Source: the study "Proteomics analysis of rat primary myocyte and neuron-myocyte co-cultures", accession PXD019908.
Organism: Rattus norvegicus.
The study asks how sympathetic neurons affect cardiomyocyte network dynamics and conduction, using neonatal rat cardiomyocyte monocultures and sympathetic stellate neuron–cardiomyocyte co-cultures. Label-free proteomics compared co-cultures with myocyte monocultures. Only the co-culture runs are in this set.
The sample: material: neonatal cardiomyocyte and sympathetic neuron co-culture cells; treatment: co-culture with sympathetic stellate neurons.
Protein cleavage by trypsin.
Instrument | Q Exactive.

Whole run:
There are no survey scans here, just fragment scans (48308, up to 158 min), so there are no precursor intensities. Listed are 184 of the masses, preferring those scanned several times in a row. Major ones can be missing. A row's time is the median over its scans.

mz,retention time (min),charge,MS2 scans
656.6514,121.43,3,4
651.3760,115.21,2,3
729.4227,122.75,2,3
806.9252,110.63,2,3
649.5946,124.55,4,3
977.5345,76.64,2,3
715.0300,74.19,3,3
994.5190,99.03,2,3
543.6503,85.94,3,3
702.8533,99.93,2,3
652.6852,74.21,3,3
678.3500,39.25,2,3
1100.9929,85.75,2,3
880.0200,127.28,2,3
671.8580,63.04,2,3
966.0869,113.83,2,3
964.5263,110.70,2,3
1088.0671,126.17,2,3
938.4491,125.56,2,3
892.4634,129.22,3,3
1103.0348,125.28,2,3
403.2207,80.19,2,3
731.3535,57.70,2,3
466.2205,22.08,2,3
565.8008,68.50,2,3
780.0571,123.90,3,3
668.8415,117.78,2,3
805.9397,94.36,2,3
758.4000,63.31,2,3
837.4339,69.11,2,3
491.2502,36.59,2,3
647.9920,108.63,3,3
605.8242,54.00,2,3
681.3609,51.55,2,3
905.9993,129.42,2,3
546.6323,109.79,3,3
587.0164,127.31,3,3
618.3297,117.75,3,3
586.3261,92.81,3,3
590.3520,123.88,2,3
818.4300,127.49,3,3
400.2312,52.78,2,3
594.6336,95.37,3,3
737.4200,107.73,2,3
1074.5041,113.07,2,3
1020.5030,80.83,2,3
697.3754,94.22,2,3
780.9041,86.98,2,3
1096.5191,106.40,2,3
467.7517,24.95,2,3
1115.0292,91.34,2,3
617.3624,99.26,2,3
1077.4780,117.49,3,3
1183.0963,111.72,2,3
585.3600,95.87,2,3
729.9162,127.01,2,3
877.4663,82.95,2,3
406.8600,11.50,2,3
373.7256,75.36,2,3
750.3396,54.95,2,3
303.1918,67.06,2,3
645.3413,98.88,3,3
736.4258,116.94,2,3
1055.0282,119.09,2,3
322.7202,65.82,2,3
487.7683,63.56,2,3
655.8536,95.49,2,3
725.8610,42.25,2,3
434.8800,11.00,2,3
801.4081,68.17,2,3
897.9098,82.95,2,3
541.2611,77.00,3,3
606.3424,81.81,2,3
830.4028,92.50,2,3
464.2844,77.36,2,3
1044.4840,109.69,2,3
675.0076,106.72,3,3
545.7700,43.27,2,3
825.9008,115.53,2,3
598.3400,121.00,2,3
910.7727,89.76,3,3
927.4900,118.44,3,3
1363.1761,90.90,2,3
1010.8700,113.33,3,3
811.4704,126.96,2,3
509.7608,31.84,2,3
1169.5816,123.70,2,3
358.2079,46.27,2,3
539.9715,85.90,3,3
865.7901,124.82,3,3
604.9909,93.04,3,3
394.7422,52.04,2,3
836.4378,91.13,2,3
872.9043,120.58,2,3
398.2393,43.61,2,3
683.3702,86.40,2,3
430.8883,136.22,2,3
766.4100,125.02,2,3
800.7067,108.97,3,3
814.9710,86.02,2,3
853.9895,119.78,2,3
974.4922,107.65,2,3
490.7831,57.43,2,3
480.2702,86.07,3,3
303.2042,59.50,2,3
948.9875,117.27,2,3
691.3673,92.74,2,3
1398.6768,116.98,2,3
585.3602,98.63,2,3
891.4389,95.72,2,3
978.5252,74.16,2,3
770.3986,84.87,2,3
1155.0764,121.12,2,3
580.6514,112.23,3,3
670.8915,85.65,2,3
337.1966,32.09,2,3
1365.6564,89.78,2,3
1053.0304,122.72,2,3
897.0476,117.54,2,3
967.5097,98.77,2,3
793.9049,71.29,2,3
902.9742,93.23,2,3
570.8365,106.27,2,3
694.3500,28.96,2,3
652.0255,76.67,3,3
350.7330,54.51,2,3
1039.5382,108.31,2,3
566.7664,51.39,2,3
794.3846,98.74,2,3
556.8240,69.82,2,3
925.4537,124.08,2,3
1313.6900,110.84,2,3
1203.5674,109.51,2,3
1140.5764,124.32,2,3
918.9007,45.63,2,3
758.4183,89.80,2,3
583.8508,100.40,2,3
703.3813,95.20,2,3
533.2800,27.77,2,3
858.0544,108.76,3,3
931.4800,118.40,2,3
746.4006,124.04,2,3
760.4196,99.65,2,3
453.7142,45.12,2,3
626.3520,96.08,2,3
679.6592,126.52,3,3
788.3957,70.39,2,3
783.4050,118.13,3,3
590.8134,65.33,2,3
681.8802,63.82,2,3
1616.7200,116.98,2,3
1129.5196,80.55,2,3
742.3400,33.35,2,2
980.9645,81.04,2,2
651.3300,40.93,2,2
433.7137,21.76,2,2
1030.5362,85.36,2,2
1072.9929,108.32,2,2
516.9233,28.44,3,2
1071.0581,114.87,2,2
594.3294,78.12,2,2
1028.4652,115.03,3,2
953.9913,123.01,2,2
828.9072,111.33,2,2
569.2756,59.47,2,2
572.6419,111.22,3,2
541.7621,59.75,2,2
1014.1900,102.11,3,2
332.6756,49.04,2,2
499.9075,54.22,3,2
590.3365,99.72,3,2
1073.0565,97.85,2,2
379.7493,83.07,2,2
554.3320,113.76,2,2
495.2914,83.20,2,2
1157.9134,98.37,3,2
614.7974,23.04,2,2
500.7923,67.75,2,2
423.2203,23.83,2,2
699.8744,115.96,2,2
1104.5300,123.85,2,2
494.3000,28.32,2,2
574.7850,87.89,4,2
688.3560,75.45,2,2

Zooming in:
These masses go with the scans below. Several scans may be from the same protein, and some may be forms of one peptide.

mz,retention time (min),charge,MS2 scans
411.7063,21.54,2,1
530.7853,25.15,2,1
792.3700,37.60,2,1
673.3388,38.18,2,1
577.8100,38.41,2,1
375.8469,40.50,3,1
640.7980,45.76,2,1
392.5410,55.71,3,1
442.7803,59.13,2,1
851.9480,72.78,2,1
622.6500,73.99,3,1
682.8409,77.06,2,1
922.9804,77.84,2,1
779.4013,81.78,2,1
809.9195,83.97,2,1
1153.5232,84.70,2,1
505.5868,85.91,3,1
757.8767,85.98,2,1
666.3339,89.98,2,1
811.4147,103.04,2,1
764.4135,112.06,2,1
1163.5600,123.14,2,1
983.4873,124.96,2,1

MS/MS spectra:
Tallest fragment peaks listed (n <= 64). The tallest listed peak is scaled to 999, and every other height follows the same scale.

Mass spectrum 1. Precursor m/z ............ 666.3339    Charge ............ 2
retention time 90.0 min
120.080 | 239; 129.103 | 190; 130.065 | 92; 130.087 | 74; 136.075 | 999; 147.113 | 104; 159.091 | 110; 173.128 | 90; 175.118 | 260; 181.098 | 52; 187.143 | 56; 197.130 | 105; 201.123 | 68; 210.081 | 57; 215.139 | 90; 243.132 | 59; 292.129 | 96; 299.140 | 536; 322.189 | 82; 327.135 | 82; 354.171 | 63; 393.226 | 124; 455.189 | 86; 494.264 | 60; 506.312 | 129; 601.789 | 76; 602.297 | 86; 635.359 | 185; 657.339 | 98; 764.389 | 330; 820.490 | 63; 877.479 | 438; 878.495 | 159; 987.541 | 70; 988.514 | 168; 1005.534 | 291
Call: YYQLEELAFR, secure
From: Microtubule-actin cross-linking factor 1 (Macf1, D3ZHV2)
Ion assignments: {"imm F": 120.080, "imm Y": 136.075, "y1": 175.118, "int LE-28": 215.139, "int LE": 243.132, "int YQ": 292.129, "a2": 299.140, "y2": 322.189, "b2": 327.135, "y3": 393.226, "b3": 455.189, "y8-18^2+": 494.264, "y4": 506.312, "y5": 635.359, "p-18^2+": 657.339, "y6": 764.389, "y7": 877.479, "y8-18": 987.541, "y8-17": 988.514, "y8": 1005.534}

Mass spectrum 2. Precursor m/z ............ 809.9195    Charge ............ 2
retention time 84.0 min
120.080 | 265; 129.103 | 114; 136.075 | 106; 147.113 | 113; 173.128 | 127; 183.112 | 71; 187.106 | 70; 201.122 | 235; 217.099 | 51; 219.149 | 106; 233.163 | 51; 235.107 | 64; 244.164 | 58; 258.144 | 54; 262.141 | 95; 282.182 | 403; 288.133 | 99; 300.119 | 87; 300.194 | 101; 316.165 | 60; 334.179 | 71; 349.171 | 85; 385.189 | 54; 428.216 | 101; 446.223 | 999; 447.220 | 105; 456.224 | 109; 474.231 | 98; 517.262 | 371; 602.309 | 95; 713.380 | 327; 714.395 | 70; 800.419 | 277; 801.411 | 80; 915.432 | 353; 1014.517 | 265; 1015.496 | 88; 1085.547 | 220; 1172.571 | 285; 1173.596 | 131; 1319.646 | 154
Call: LSVFSAVDSPVAPSDK, secure
From: Presequence protease, mitochondrial (Pitrm1, A0A0G2K6D5)
Ion assignments: {"imm F": 120.080, "y1-18": 129.103, "y1": 147.113, "a2": 173.128, "b2-18": 183.112, "int SV": 187.106, "b2": 201.122, "int FS-18": 217.099, "int FS": 235.107, "int SAV": 258.144, "y2": 262.141, "b3-18": 282.182, "int DSP": 300.119, "b3": 300.194, "y3": 349.171, "y4-18": 428.216, "y4": 446.223, "y5": 517.262, "y7": 713.380, "y8": 800.419, "p-17^2+": 801.411, "y9": 915.432, "y10": 1014.517, "y11": 1085.547, "y12": 1172.571, "b12": 1173.596, "y13": 1319.646}

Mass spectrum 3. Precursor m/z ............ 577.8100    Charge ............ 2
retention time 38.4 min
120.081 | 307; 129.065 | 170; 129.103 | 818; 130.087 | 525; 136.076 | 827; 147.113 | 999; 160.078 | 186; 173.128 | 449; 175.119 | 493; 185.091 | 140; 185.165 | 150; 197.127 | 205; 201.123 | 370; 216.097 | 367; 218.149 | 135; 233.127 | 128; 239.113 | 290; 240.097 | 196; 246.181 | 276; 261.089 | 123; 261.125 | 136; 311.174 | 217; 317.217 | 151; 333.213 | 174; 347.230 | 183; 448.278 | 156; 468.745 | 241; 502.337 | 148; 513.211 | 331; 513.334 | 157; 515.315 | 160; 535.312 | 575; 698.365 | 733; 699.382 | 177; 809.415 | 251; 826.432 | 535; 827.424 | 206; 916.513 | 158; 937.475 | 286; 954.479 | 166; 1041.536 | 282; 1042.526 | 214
Call: LSQQYSTTVK, probable
From: Microtubule-actin cross-linking factor 1 (Macf1, D3ZHV2)
Ion assignments: {"y1-18": 129.103, "y1-17": 130.087, "imm Y": 136.076, "y1": 147.113, "a2": 173.128, "b2": 201.123, "int SQ": 216.097, "y2": 246.181, "b3-18": 311.174, "y3": 347.230, "y4": 448.278, "y8-18^2+": 468.745, "y5": 535.312, "y6": 698.365, "y7-17": 809.415, "y7": 826.432, "y8-17": 937.475, "y8": 954.479, "y9": 1041.536}

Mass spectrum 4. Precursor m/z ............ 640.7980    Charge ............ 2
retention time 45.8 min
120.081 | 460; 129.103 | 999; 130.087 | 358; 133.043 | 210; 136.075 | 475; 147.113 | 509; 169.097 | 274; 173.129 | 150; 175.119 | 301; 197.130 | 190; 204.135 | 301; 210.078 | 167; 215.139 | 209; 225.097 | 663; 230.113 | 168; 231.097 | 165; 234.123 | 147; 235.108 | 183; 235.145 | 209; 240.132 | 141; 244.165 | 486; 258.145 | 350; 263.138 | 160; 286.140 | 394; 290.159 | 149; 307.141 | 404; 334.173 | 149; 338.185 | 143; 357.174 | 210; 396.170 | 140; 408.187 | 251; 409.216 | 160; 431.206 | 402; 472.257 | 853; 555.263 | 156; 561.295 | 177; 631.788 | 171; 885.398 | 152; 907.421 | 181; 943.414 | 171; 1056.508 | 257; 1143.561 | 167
Call: HSLASTEFTC[Carbamidomethyl]K, secure
From: Netrin receptor UNC5 (Unc5b, A0ABK0LMI7)
Ion assignments: {"imm F": 120.081, "y1-18": 129.103, "y1-17": 130.087, "imm C(cam)": 133.043, "y1": 147.113, "b2": 225.097, "y2": 307.141, "b3": 338.185, "y3": 408.187, "b4": 409.216, "y4": 555.263, "p-18^2+": 631.788, "y8": 943.414, "y9": 1056.508}

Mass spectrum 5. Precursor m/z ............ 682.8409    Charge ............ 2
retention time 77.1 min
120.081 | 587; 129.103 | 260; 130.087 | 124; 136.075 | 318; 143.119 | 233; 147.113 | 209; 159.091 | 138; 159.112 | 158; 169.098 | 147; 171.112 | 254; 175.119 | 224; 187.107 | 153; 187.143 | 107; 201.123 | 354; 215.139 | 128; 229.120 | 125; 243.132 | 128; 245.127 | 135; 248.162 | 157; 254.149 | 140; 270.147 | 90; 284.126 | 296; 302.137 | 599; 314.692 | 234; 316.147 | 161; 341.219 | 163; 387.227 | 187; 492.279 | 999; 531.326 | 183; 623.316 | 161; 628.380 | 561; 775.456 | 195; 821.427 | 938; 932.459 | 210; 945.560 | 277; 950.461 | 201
Call: VSDIEPTMPFTK, secure
From: Presequence protease, mitochondrial (Pitrm1, A0A0G2K6D5)
Ion assignments: {"imm F": 120.081, "y1-18": 129.103, "y1-17": 130.087, "y1": 147.113, "a2": 159.112, "b2-18": 169.098, "b2": 187.107, "int DI-28": 201.123, "int IE-28": 215.139, "int DI": 229.120, "int IE": 243.132, "int PF": 245.127, "y2": 248.162, "b3-18": 284.126, "b3": 302.137, "int SDI": 316.147, "y4": 492.279, "y5": 623.316, "y7": 821.427, "y8-18": 932.459, "y8": 950.461}

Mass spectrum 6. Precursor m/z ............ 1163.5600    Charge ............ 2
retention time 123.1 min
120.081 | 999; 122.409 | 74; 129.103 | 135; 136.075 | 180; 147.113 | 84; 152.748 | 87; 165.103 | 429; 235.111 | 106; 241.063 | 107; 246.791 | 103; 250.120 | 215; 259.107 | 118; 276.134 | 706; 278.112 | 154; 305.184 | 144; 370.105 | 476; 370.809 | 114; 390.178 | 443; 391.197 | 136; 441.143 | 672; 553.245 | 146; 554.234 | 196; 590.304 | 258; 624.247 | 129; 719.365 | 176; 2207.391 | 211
Call: FQNYLTMDGFLLYELGDTGK at M+1, probable
From: Protein disulfide-isomerase TMX3 (Tmx3, M0R402)
Ion assignments: {"imm F": 120.081, "y1-18": 129.103, "imm Y": 136.075, "y1": 147.113, "int NY-28": 250.120, "b2-17": 259.107, "b2": 276.134, "int NY": 278.112, "y3": 305.184, "b3": 390.178, "int NYL": 391.197, "b4": 553.245, "y6": 590.304, "y7": 719.365}

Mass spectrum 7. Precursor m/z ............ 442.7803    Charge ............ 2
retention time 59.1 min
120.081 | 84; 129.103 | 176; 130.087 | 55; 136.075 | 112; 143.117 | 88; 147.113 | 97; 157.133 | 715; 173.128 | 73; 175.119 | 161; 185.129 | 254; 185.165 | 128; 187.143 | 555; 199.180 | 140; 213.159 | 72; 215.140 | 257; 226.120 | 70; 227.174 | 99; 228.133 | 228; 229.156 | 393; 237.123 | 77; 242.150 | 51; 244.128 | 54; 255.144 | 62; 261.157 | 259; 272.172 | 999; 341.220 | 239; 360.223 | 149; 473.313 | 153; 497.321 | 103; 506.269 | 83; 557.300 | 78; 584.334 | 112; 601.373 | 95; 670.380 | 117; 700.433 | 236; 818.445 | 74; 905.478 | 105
Call: AIVQLVNK, secure
From: Platelet-activating factor acetylhydrolase IB subunit alpha1 (Pafah1b3, O35263)
Ion assignments: {"y1-18": 129.103, "y1-17": 130.087, "y1": 147.113, "a2": 157.133, "b2": 185.129, "y2-17": 244.128, "y2": 261.157, "int IVQ": 341.220, "y3": 360.223, "y4": 473.313, "y5-17": 584.334, "y5": 601.373, "y6": 700.433}

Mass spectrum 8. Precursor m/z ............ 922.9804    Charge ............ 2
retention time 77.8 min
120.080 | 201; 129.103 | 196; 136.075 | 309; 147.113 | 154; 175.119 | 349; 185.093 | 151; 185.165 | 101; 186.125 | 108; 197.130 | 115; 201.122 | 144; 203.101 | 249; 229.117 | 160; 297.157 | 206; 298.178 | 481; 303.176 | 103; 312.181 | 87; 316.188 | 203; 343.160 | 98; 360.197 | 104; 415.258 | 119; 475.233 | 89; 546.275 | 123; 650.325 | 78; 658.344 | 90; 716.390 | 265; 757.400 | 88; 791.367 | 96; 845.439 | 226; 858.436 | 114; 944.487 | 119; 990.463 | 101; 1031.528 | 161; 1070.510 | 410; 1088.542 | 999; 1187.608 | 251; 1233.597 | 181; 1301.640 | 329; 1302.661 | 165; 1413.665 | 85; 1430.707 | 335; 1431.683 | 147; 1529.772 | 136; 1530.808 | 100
Call: TTIVENVGSVEGLAYHR, secure
From: Prolow-density lipoprotein receptor-related protein 1 (Lrp1, G3V928)
Ion assignments: {"imm Y": 136.075, "y1": 175.119, "b2-18": 185.093, "int VE-28": 201.122, "b2": 203.101, "int VE": 229.117, "b3-18": 298.178, "y2": 312.181, "b3": 316.188, "int VEN": 343.160, "b4": 415.258, "y3": 475.233, "y4": 546.275, "b6": 658.344, "y6": 716.390, "b7": 757.400, "y7": 845.439, "y8": 944.487, "y9": 1031.528, "y10": 1088.542, "y11": 1187.608, "y12": 1301.640, "y13-17": 1413.665, "y13": 1430.707, "y14": 1529.772}

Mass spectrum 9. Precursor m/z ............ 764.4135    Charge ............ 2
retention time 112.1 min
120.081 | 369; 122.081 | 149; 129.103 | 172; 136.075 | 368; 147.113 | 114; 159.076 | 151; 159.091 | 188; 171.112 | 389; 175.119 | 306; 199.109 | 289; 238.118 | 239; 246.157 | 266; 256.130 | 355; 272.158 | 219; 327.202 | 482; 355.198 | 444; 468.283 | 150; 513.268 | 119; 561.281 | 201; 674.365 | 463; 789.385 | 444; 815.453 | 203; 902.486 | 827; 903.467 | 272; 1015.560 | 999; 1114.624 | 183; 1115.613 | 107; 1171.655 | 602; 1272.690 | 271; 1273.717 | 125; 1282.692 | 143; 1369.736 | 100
Call: ASPTGVILDLWEAR, secure
From: Netrin receptor UNC5 (Unc5b, A0ABK0LMI7)
Ion assignments: {"b2": 159.076, "imm W": 159.091, "int PT-28": 171.112, "y1": 175.119, "int PT": 199.109, "b3-18": 238.118, "y2": 246.157, "b3": 256.130, "int PTGV": 355.198, "int PTGVI": 468.283, "b6": 513.268, "y4": 561.281, "y5": 674.365, "y6": 789.385, "y7": 902.486, "y8": 1015.560, "y9": 1114.624, "y10": 1171.655, "y11": 1272.690, "b12": 1282.692, "y12": 1369.736}

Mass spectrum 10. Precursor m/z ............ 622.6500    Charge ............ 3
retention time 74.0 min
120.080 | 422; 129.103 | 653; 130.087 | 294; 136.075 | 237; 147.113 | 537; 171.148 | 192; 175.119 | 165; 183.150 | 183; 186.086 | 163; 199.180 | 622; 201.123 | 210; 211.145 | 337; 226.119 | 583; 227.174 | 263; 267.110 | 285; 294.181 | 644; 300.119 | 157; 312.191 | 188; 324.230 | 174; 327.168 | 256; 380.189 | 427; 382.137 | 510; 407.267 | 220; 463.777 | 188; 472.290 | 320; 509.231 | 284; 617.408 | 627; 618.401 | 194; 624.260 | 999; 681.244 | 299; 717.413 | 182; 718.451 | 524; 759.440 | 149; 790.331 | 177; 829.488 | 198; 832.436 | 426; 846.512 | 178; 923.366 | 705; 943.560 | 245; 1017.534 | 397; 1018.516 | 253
Call: LEHEDPSDPQTPLIFK, probable
From: Presequence protease, mitochondrial (Pitrm1, A0A0G2K6D5)
Ion assignments: {"imm F": 120.080, "y1-18": 129.103, "y1-17": 130.087, "y1": 147.113, "int PL-28": 183.150, "int LI-28": 199.180, "int PL": 211.145, "int PQ": 226.119, "int LI": 227.174, "int EH": 267.110, "y2": 294.181, "int DPS": 300.119, "int TPL": 312.191, "int PLI": 324.230, "int PQT": 327.168, "b3": 380.189, "int HED": 382.137, "y3": 407.267, "y8-17^2+": 463.777, "y8^2+": 472.290, "b4": 509.231, "y5": 617.408, "b5": 624.260, "y6": 718.451, "b7-18": 790.331, "y7-17": 829.488, "y7": 846.512, "b8": 923.366, "y8": 943.560}

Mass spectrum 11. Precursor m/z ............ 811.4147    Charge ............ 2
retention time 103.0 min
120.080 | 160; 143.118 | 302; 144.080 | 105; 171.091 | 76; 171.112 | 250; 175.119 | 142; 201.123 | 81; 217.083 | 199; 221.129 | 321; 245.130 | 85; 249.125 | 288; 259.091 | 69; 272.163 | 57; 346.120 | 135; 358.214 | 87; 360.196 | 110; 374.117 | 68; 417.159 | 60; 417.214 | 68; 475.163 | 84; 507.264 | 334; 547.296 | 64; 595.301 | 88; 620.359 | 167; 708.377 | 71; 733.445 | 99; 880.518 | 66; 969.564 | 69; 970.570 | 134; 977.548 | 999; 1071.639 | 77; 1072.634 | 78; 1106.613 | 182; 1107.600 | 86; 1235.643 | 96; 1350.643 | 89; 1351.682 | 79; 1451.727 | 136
Call: AVTDEEPFLIFANR, secure
From: Prolow-density lipoprotein receptor-related protein 1 (Lrp1, G3V928)
Ion assignments: {"imm F": 120.080, "a2": 143.118, "b2": 171.112, "y1": 175.119, "int VT": 201.123, "int TD": 217.083, "int PF": 245.130, "int EE": 259.091, "b3": 272.163, "int PFL": 358.214, "y3": 360.196, "int DEE": 374.117, "y4": 507.264, "y5": 620.359, "y6": 733.445, "y7": 880.518, "y8": 977.548, "y9": 1106.613, "y10": 1235.643, "y11": 1350.643, "y12": 1451.727}

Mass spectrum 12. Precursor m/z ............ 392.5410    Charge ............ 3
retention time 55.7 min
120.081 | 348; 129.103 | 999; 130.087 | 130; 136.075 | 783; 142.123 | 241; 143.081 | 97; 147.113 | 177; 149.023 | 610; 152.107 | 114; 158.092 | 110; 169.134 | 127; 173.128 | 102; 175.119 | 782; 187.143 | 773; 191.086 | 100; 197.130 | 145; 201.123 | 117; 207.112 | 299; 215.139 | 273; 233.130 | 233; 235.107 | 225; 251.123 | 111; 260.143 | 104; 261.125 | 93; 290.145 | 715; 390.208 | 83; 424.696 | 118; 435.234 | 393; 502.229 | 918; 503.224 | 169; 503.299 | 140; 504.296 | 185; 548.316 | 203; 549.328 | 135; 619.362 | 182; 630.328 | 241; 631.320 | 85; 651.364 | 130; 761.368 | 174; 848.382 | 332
Call: LTLSMKPDDR, secure
From: Presequence protease, mitochondrial (Pitrm1, A0A0G2K6D5)
Ion assignments: {"y1-17": 158.092, "int LS-28": 173.128, "y1": 175.119, "a2": 187.143, "b2-18": 197.130, "int LS": 201.123, "b2": 215.139, "int MK": 260.143, "y2": 290.145, "y7^2+": 424.696, "y4": 502.229, "y5": 630.328, "y6": 761.368, "y7": 848.382}

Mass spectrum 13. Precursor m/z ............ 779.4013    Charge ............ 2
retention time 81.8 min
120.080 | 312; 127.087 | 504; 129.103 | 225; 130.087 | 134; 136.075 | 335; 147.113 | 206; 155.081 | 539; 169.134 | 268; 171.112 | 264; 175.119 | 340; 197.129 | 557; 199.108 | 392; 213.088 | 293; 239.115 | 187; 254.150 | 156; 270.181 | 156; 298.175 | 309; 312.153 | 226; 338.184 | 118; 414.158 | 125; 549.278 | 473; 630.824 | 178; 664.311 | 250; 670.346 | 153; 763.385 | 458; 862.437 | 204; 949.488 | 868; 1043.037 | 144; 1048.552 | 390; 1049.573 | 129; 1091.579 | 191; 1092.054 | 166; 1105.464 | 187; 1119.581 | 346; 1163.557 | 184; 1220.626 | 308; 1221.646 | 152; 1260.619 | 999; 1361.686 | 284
Call: VTHTGIFTLYSYR, probable
From: Presequence protease, mitochondrial (Pitrm1, A0A0G2K6D5)
Ion assignments: {"imm F": 120.080, "imm Y": 136.075, "y1": 175.119, "b3": 338.184, "y11-18^2+": 670.346, "y7": 949.488, "y9": 1119.581, "b11": 1220.626}

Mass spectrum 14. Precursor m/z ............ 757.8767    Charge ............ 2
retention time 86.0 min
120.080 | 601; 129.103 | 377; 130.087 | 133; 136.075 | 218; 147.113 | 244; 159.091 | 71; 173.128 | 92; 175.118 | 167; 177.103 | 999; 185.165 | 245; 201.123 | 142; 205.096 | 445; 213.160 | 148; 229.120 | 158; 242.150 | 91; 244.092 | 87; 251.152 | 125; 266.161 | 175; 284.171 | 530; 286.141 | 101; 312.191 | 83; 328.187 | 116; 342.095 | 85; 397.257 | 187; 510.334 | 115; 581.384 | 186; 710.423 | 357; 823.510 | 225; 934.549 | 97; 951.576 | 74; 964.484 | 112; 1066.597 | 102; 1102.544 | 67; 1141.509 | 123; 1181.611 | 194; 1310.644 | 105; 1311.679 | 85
Call: GFEDDQIEALLHK, secure
From: Presequence protease, mitochondrial (Pitrm1, A0A0G2K6D5)
Ion assignments: {"imm F": 120.080, "y1-18": 129.103, "y1-17": 130.087, "y1": 147.113, "a2": 177.103, "b2": 205.096, "int QI": 242.150, "int DQ": 244.092, "int LH": 251.152, "y2-18": 266.161, "y2": 284.171, "y3": 397.257, "y4": 510.334, "y5": 581.384, "y6": 710.423, "y7": 823.510, "y8-17": 934.549, "y8": 951.576, "y9": 1066.597, "y10": 1181.611, "y11": 1310.644}

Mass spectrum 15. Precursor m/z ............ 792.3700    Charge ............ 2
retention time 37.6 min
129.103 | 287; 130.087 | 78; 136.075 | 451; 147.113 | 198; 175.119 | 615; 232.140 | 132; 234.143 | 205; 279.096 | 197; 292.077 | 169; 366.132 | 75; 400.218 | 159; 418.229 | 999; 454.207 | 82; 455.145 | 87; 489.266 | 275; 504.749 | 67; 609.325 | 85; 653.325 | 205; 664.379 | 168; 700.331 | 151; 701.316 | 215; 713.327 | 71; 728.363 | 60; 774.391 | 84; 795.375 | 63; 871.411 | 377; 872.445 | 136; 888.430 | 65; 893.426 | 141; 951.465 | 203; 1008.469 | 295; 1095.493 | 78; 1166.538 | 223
Call: YDSPLHSASHAPSSK, probable
From: Actin-binding LIM protein 1 (Ablim1, A0A8I6A592)
Ion assignments: {"y1-18": 129.103, "y1-17": 130.087, "imm Y": 136.075, "y1": 147.113, "y2": 234.143, "b2": 279.096, "b3": 366.132, "y4-18": 400.218, "y4": 418.229, "y5": 489.266, "y10^2+": 504.749, "y13^2+": 653.325, "b6": 713.327, "b8": 871.411, "y10": 1008.469, "b10": 1095.493, "b11": 1166.538}

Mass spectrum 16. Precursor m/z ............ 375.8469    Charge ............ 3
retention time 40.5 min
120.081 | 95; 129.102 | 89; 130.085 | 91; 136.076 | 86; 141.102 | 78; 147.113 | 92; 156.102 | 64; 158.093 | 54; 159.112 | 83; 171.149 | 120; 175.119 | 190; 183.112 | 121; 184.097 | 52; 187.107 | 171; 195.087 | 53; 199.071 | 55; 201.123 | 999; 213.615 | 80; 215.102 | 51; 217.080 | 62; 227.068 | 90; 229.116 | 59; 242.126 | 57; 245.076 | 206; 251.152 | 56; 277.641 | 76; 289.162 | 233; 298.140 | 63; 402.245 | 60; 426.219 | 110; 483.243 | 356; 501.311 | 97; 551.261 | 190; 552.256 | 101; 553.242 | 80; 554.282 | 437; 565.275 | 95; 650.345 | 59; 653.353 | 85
Call: DLEDVAGHGGR, secure
From: Cd99 protein (Cd99, B4F7A5)
Ion assignments: {"y1-17": 158.093, "y1": 175.119, "int DV-28": 187.107, "int GH": 195.087, "a2": 201.123, "y4^2+": 213.615, "int DV": 215.102, "int ED-28": 217.080, "int ED-18": 227.068, "b2": 229.116, "y5^2+": 242.126, "int ED": 245.076, "y6^2+": 277.641, "y3": 289.162, "y4": 426.219, "y5": 483.243, "y6": 554.282, "y7": 653.353}

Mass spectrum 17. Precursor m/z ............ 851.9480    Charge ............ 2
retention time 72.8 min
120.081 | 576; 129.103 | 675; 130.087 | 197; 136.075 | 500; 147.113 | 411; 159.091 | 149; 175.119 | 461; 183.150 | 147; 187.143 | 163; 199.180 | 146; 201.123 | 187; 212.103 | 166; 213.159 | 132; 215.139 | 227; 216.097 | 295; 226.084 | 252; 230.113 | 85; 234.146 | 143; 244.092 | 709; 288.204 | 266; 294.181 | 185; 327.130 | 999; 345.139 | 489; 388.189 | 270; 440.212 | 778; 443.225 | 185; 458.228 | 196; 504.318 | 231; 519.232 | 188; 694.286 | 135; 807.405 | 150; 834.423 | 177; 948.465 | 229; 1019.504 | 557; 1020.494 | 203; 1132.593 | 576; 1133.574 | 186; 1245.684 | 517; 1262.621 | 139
Call: NETIILANTENTELK, secure
From: Twinfilin-1 (Twf1, Q5RJR2)
Ion assignments: {"y1-18": 129.103, "y1-17": 130.087, "y1": 147.113, "int TI-28": 187.143, "int TI": 215.139, "a2": 216.097, "b2-18": 226.084, "b2": 244.092, "b3-18": 327.130, "b3": 345.139, "b4-18": 440.212, "b4": 458.228, "y7": 834.423, "y8": 948.465, "y9": 1019.504, "y10": 1132.593, "y11": 1245.684}

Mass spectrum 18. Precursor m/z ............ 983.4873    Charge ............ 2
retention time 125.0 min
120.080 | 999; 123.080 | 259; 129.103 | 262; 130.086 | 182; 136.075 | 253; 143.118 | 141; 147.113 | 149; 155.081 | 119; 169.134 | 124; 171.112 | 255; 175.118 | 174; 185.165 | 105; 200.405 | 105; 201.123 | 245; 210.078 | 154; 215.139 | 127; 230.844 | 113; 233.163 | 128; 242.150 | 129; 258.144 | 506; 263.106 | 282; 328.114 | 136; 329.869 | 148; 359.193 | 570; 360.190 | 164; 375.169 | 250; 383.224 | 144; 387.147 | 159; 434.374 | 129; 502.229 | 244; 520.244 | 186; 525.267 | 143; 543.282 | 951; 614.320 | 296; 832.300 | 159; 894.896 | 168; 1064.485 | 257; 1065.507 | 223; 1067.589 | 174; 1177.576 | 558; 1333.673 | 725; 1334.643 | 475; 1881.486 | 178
Call: GLSDFLGVISDTFAPSPDK, probable
From: BSD domain containing 1 (Bsdc1, A0A8I6AS17)
Ion assignments: {"imm F": 120.080, "y1-18": 129.103, "y1-17": 130.086, "a2": 143.118, "y1": 147.113, "b2": 171.112, "int LS": 201.123, "b3": 258.144, "int DF": 263.106, "y3": 359.193, "b5-18": 502.229, "b5": 520.244, "y5-18": 525.267, "y5": 543.282, "y6": 614.320, "y10": 1064.485, "y11": 1177.576, "y13": 1333.673, "b13-18": 1334.643}

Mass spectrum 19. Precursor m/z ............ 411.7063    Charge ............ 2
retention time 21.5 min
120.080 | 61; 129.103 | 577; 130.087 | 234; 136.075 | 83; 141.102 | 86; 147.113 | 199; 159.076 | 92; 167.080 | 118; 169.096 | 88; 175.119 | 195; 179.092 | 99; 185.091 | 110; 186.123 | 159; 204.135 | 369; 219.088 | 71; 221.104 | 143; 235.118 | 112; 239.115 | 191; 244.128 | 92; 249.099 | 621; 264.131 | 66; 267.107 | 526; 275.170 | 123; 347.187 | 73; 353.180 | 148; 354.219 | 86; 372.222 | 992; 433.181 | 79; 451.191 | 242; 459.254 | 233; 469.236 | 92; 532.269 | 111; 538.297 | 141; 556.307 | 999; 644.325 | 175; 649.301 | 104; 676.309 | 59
Call: KDIDM[Oxidation]GK, outside chance
From: ATP-binding cassette sub-family C member 5 (Abcc5, Q9QYM0), if the peptide is right
Ion assignments: {"y1-18": 129.103, "y1-17": 130.087, "y1": 147.113, "y2-18": 186.123, "y2": 204.135, "b2": 244.128, "b6": 676.309}

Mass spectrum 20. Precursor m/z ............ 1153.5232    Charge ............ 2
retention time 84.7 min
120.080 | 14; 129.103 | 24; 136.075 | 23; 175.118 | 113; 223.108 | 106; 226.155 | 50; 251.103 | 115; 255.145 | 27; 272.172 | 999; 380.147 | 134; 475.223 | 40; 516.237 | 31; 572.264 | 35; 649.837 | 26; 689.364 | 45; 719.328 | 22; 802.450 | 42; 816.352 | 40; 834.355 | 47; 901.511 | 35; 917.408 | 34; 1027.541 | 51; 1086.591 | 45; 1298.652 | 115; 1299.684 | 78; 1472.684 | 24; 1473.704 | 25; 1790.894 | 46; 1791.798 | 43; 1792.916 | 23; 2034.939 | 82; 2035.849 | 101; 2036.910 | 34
Call: KPSSGDFDLEEALTGGADEDPR, probable
From: Cd99 protein (Cd99, B4F7A5)
Ion assignments: {"imm F": 120.080, "y1": 175.118, "b2": 226.155, "y2-17": 255.145, "y2": 272.172, "y4": 516.237, "b6": 572.264, "b7": 719.328, "y8": 816.352, "b8": 834.355, "y9": 917.408, "y14": 1472.684, "b14-17": 1473.704}

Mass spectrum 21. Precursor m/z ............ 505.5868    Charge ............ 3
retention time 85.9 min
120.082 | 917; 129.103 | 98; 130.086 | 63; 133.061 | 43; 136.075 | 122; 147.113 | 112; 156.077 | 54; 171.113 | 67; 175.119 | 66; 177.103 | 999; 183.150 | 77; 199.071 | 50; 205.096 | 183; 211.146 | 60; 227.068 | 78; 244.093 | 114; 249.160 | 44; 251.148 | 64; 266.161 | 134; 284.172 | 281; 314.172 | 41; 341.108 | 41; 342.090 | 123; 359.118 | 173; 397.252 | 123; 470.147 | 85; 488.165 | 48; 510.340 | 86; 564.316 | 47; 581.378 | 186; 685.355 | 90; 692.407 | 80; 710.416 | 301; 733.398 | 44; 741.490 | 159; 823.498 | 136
The same neutral mass as scan 14, in a different charge state and at about the same time. Shared peaks include that scan's b2, y1, y2, y3, y4, y5, y6 and y7.
Call: GFEDDQIEALLHK, secure
From: Presequence protease, mitochondrial (Pitrm1, A0A0G2K6D5)
Ion assignments: {"imm F": 120.082, "y1-18": 129.103, "y1-17": 130.086, "y1": 147.113, "a2": 177.103, "b2": 205.096, "int DQ": 244.093, "int LH": 251.148, "y2-18": 266.161, "y2": 284.172, "int IEA": 314.172, "int DDQ": 359.118, "y3": 397.252, "y4": 510.340, "y5": 581.378, "y6-18": 692.407, "y6": 710.416, "y7": 823.498}

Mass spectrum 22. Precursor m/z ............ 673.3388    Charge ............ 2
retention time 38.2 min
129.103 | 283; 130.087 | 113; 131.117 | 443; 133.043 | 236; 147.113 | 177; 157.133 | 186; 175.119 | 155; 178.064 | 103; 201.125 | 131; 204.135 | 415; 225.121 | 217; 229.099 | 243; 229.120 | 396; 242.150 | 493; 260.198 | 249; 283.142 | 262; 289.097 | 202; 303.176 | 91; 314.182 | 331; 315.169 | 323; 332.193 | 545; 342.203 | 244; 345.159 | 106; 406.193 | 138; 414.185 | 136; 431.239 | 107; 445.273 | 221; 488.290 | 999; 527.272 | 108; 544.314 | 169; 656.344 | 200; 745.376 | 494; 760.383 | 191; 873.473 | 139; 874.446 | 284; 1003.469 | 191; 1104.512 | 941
Call: LQTENSELQQR, secure
From: General vesicular transport factor p115 (Uso1, P41542)
Ion assignments: {"y1": 175.119, "b2-17": 225.121, "b2": 242.150, "y2": 303.176, "y3": 431.239, "y4": 544.314, "y5-17": 656.344, "y6": 760.383, "y7": 874.446, "y8": 1003.469, "y9": 1104.512}

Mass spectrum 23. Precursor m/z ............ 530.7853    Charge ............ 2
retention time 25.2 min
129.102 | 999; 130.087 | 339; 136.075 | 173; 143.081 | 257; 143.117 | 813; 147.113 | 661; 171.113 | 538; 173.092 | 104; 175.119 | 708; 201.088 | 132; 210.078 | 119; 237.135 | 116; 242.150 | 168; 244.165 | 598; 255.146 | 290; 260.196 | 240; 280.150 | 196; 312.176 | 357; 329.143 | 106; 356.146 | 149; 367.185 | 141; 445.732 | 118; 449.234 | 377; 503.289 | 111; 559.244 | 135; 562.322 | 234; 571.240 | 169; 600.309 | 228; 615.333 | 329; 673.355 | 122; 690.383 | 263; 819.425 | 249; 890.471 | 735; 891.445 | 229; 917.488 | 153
Call: AVAEQLHHR, secure
From: Microtubule-actin cross-linking factor 1 (Macf1, D3ZHV2)
Ion assignments: {"a2": 143.117, "b2": 171.113, "int AE-28": 173.092, "y1": 175.119, "int AE": 201.088, "b3": 242.150, "y2": 312.176, "y7^2+": 445.732, "y3": 449.234, "y4": 562.322, "y5-17": 673.355, "y5": 690.383, "y6": 819.425, "y7": 890.471}

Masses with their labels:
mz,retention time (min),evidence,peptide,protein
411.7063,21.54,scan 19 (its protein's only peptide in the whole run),KDIDM[Oxidation]GK (only a guess),"Abcc5, if the peptide is right (rests on one peptide)"
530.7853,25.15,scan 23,AVAEQLHHR,Macf1
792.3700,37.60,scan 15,YDSPLHSASHAPSSK,Ablim1
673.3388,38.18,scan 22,LQTENSELQQR,Uso1
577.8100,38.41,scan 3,LSQQYSTTVK,Macf1
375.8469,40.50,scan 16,DLEDVAGHGGR,Cd99
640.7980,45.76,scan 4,HSLASTEFTC[Carbamidomethyl]K,Unc5b
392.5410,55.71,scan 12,LTLSMKPDDR,Pitrm1
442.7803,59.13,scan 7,AIVQLVNK,Pafah1b3
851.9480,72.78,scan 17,NETIILANTENTELK,Twf1
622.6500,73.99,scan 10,LEHEDPSDPQTPLIFK,Pitrm1
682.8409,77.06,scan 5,VSDIEPTMPFTK,Pitrm1
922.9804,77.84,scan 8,TTIVENVGSVEGLAYHR,Lrp1
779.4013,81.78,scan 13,VTHTGIFTLYSYR,Pitrm1
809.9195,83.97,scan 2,LSVFSAVDSPVAPSDK,Pitrm1
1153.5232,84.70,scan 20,KPSSGDFDLEEALTGGADEDPR,Cd99
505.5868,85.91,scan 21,GFEDDQIEALLHK,Pitrm1
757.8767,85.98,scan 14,GFEDDQIEALLHK,Pitrm1
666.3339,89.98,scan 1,YYQLEELAFR,Macf1
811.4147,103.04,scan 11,AVTDEEPFLIFANR,Lrp1
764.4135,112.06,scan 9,ASPTGVILDLWEAR,Unc5b
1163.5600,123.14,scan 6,FQNYLTMDGFLLYELGDTGK at M+1,Tmx3
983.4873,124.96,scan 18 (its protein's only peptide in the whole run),GLSDFLGVISDTFAPSPDK,Bsdc1 (rests on one peptide)

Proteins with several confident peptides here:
- Scans 1, 3 and 23: 3 peptides of Microtubule-actin cross-linking factor 1 (Macf1, D3ZHV2). These scans cover residues 499-508, 1226-1234 and 1339-1348 of its 5430 residues.
- Scans 2, 5, 10, 12, 13, 14 and 21: 6 peptides of Presequence protease, mitochondrial (Pitrm1, A0A0G2K6D5). These scans cover residues 183-198, 418-430, 499-508, 561-572, 910-922 and 955-970 of its 1035 residues.
- Scans 4 and 9: 2 peptides of Netrin receptor UNC5 (Unc5b, A0ABK0LMI7). These scans cover residues 806-816 and 907-920 of its 952 residues.
- Scans 8 and 11: 2 peptides of Prolow-density lipoprotein receptor-related protein 1 (Lrp1, G3V928). These scans cover residues 2277-2293 and 3024-3037 of its 4545 residues.
- Scans 16 and 20: 2 peptides of Cd99 protein (Cd99, B4F7A5). These scans cover residues 50-71 and 97-107 of its 165 residues.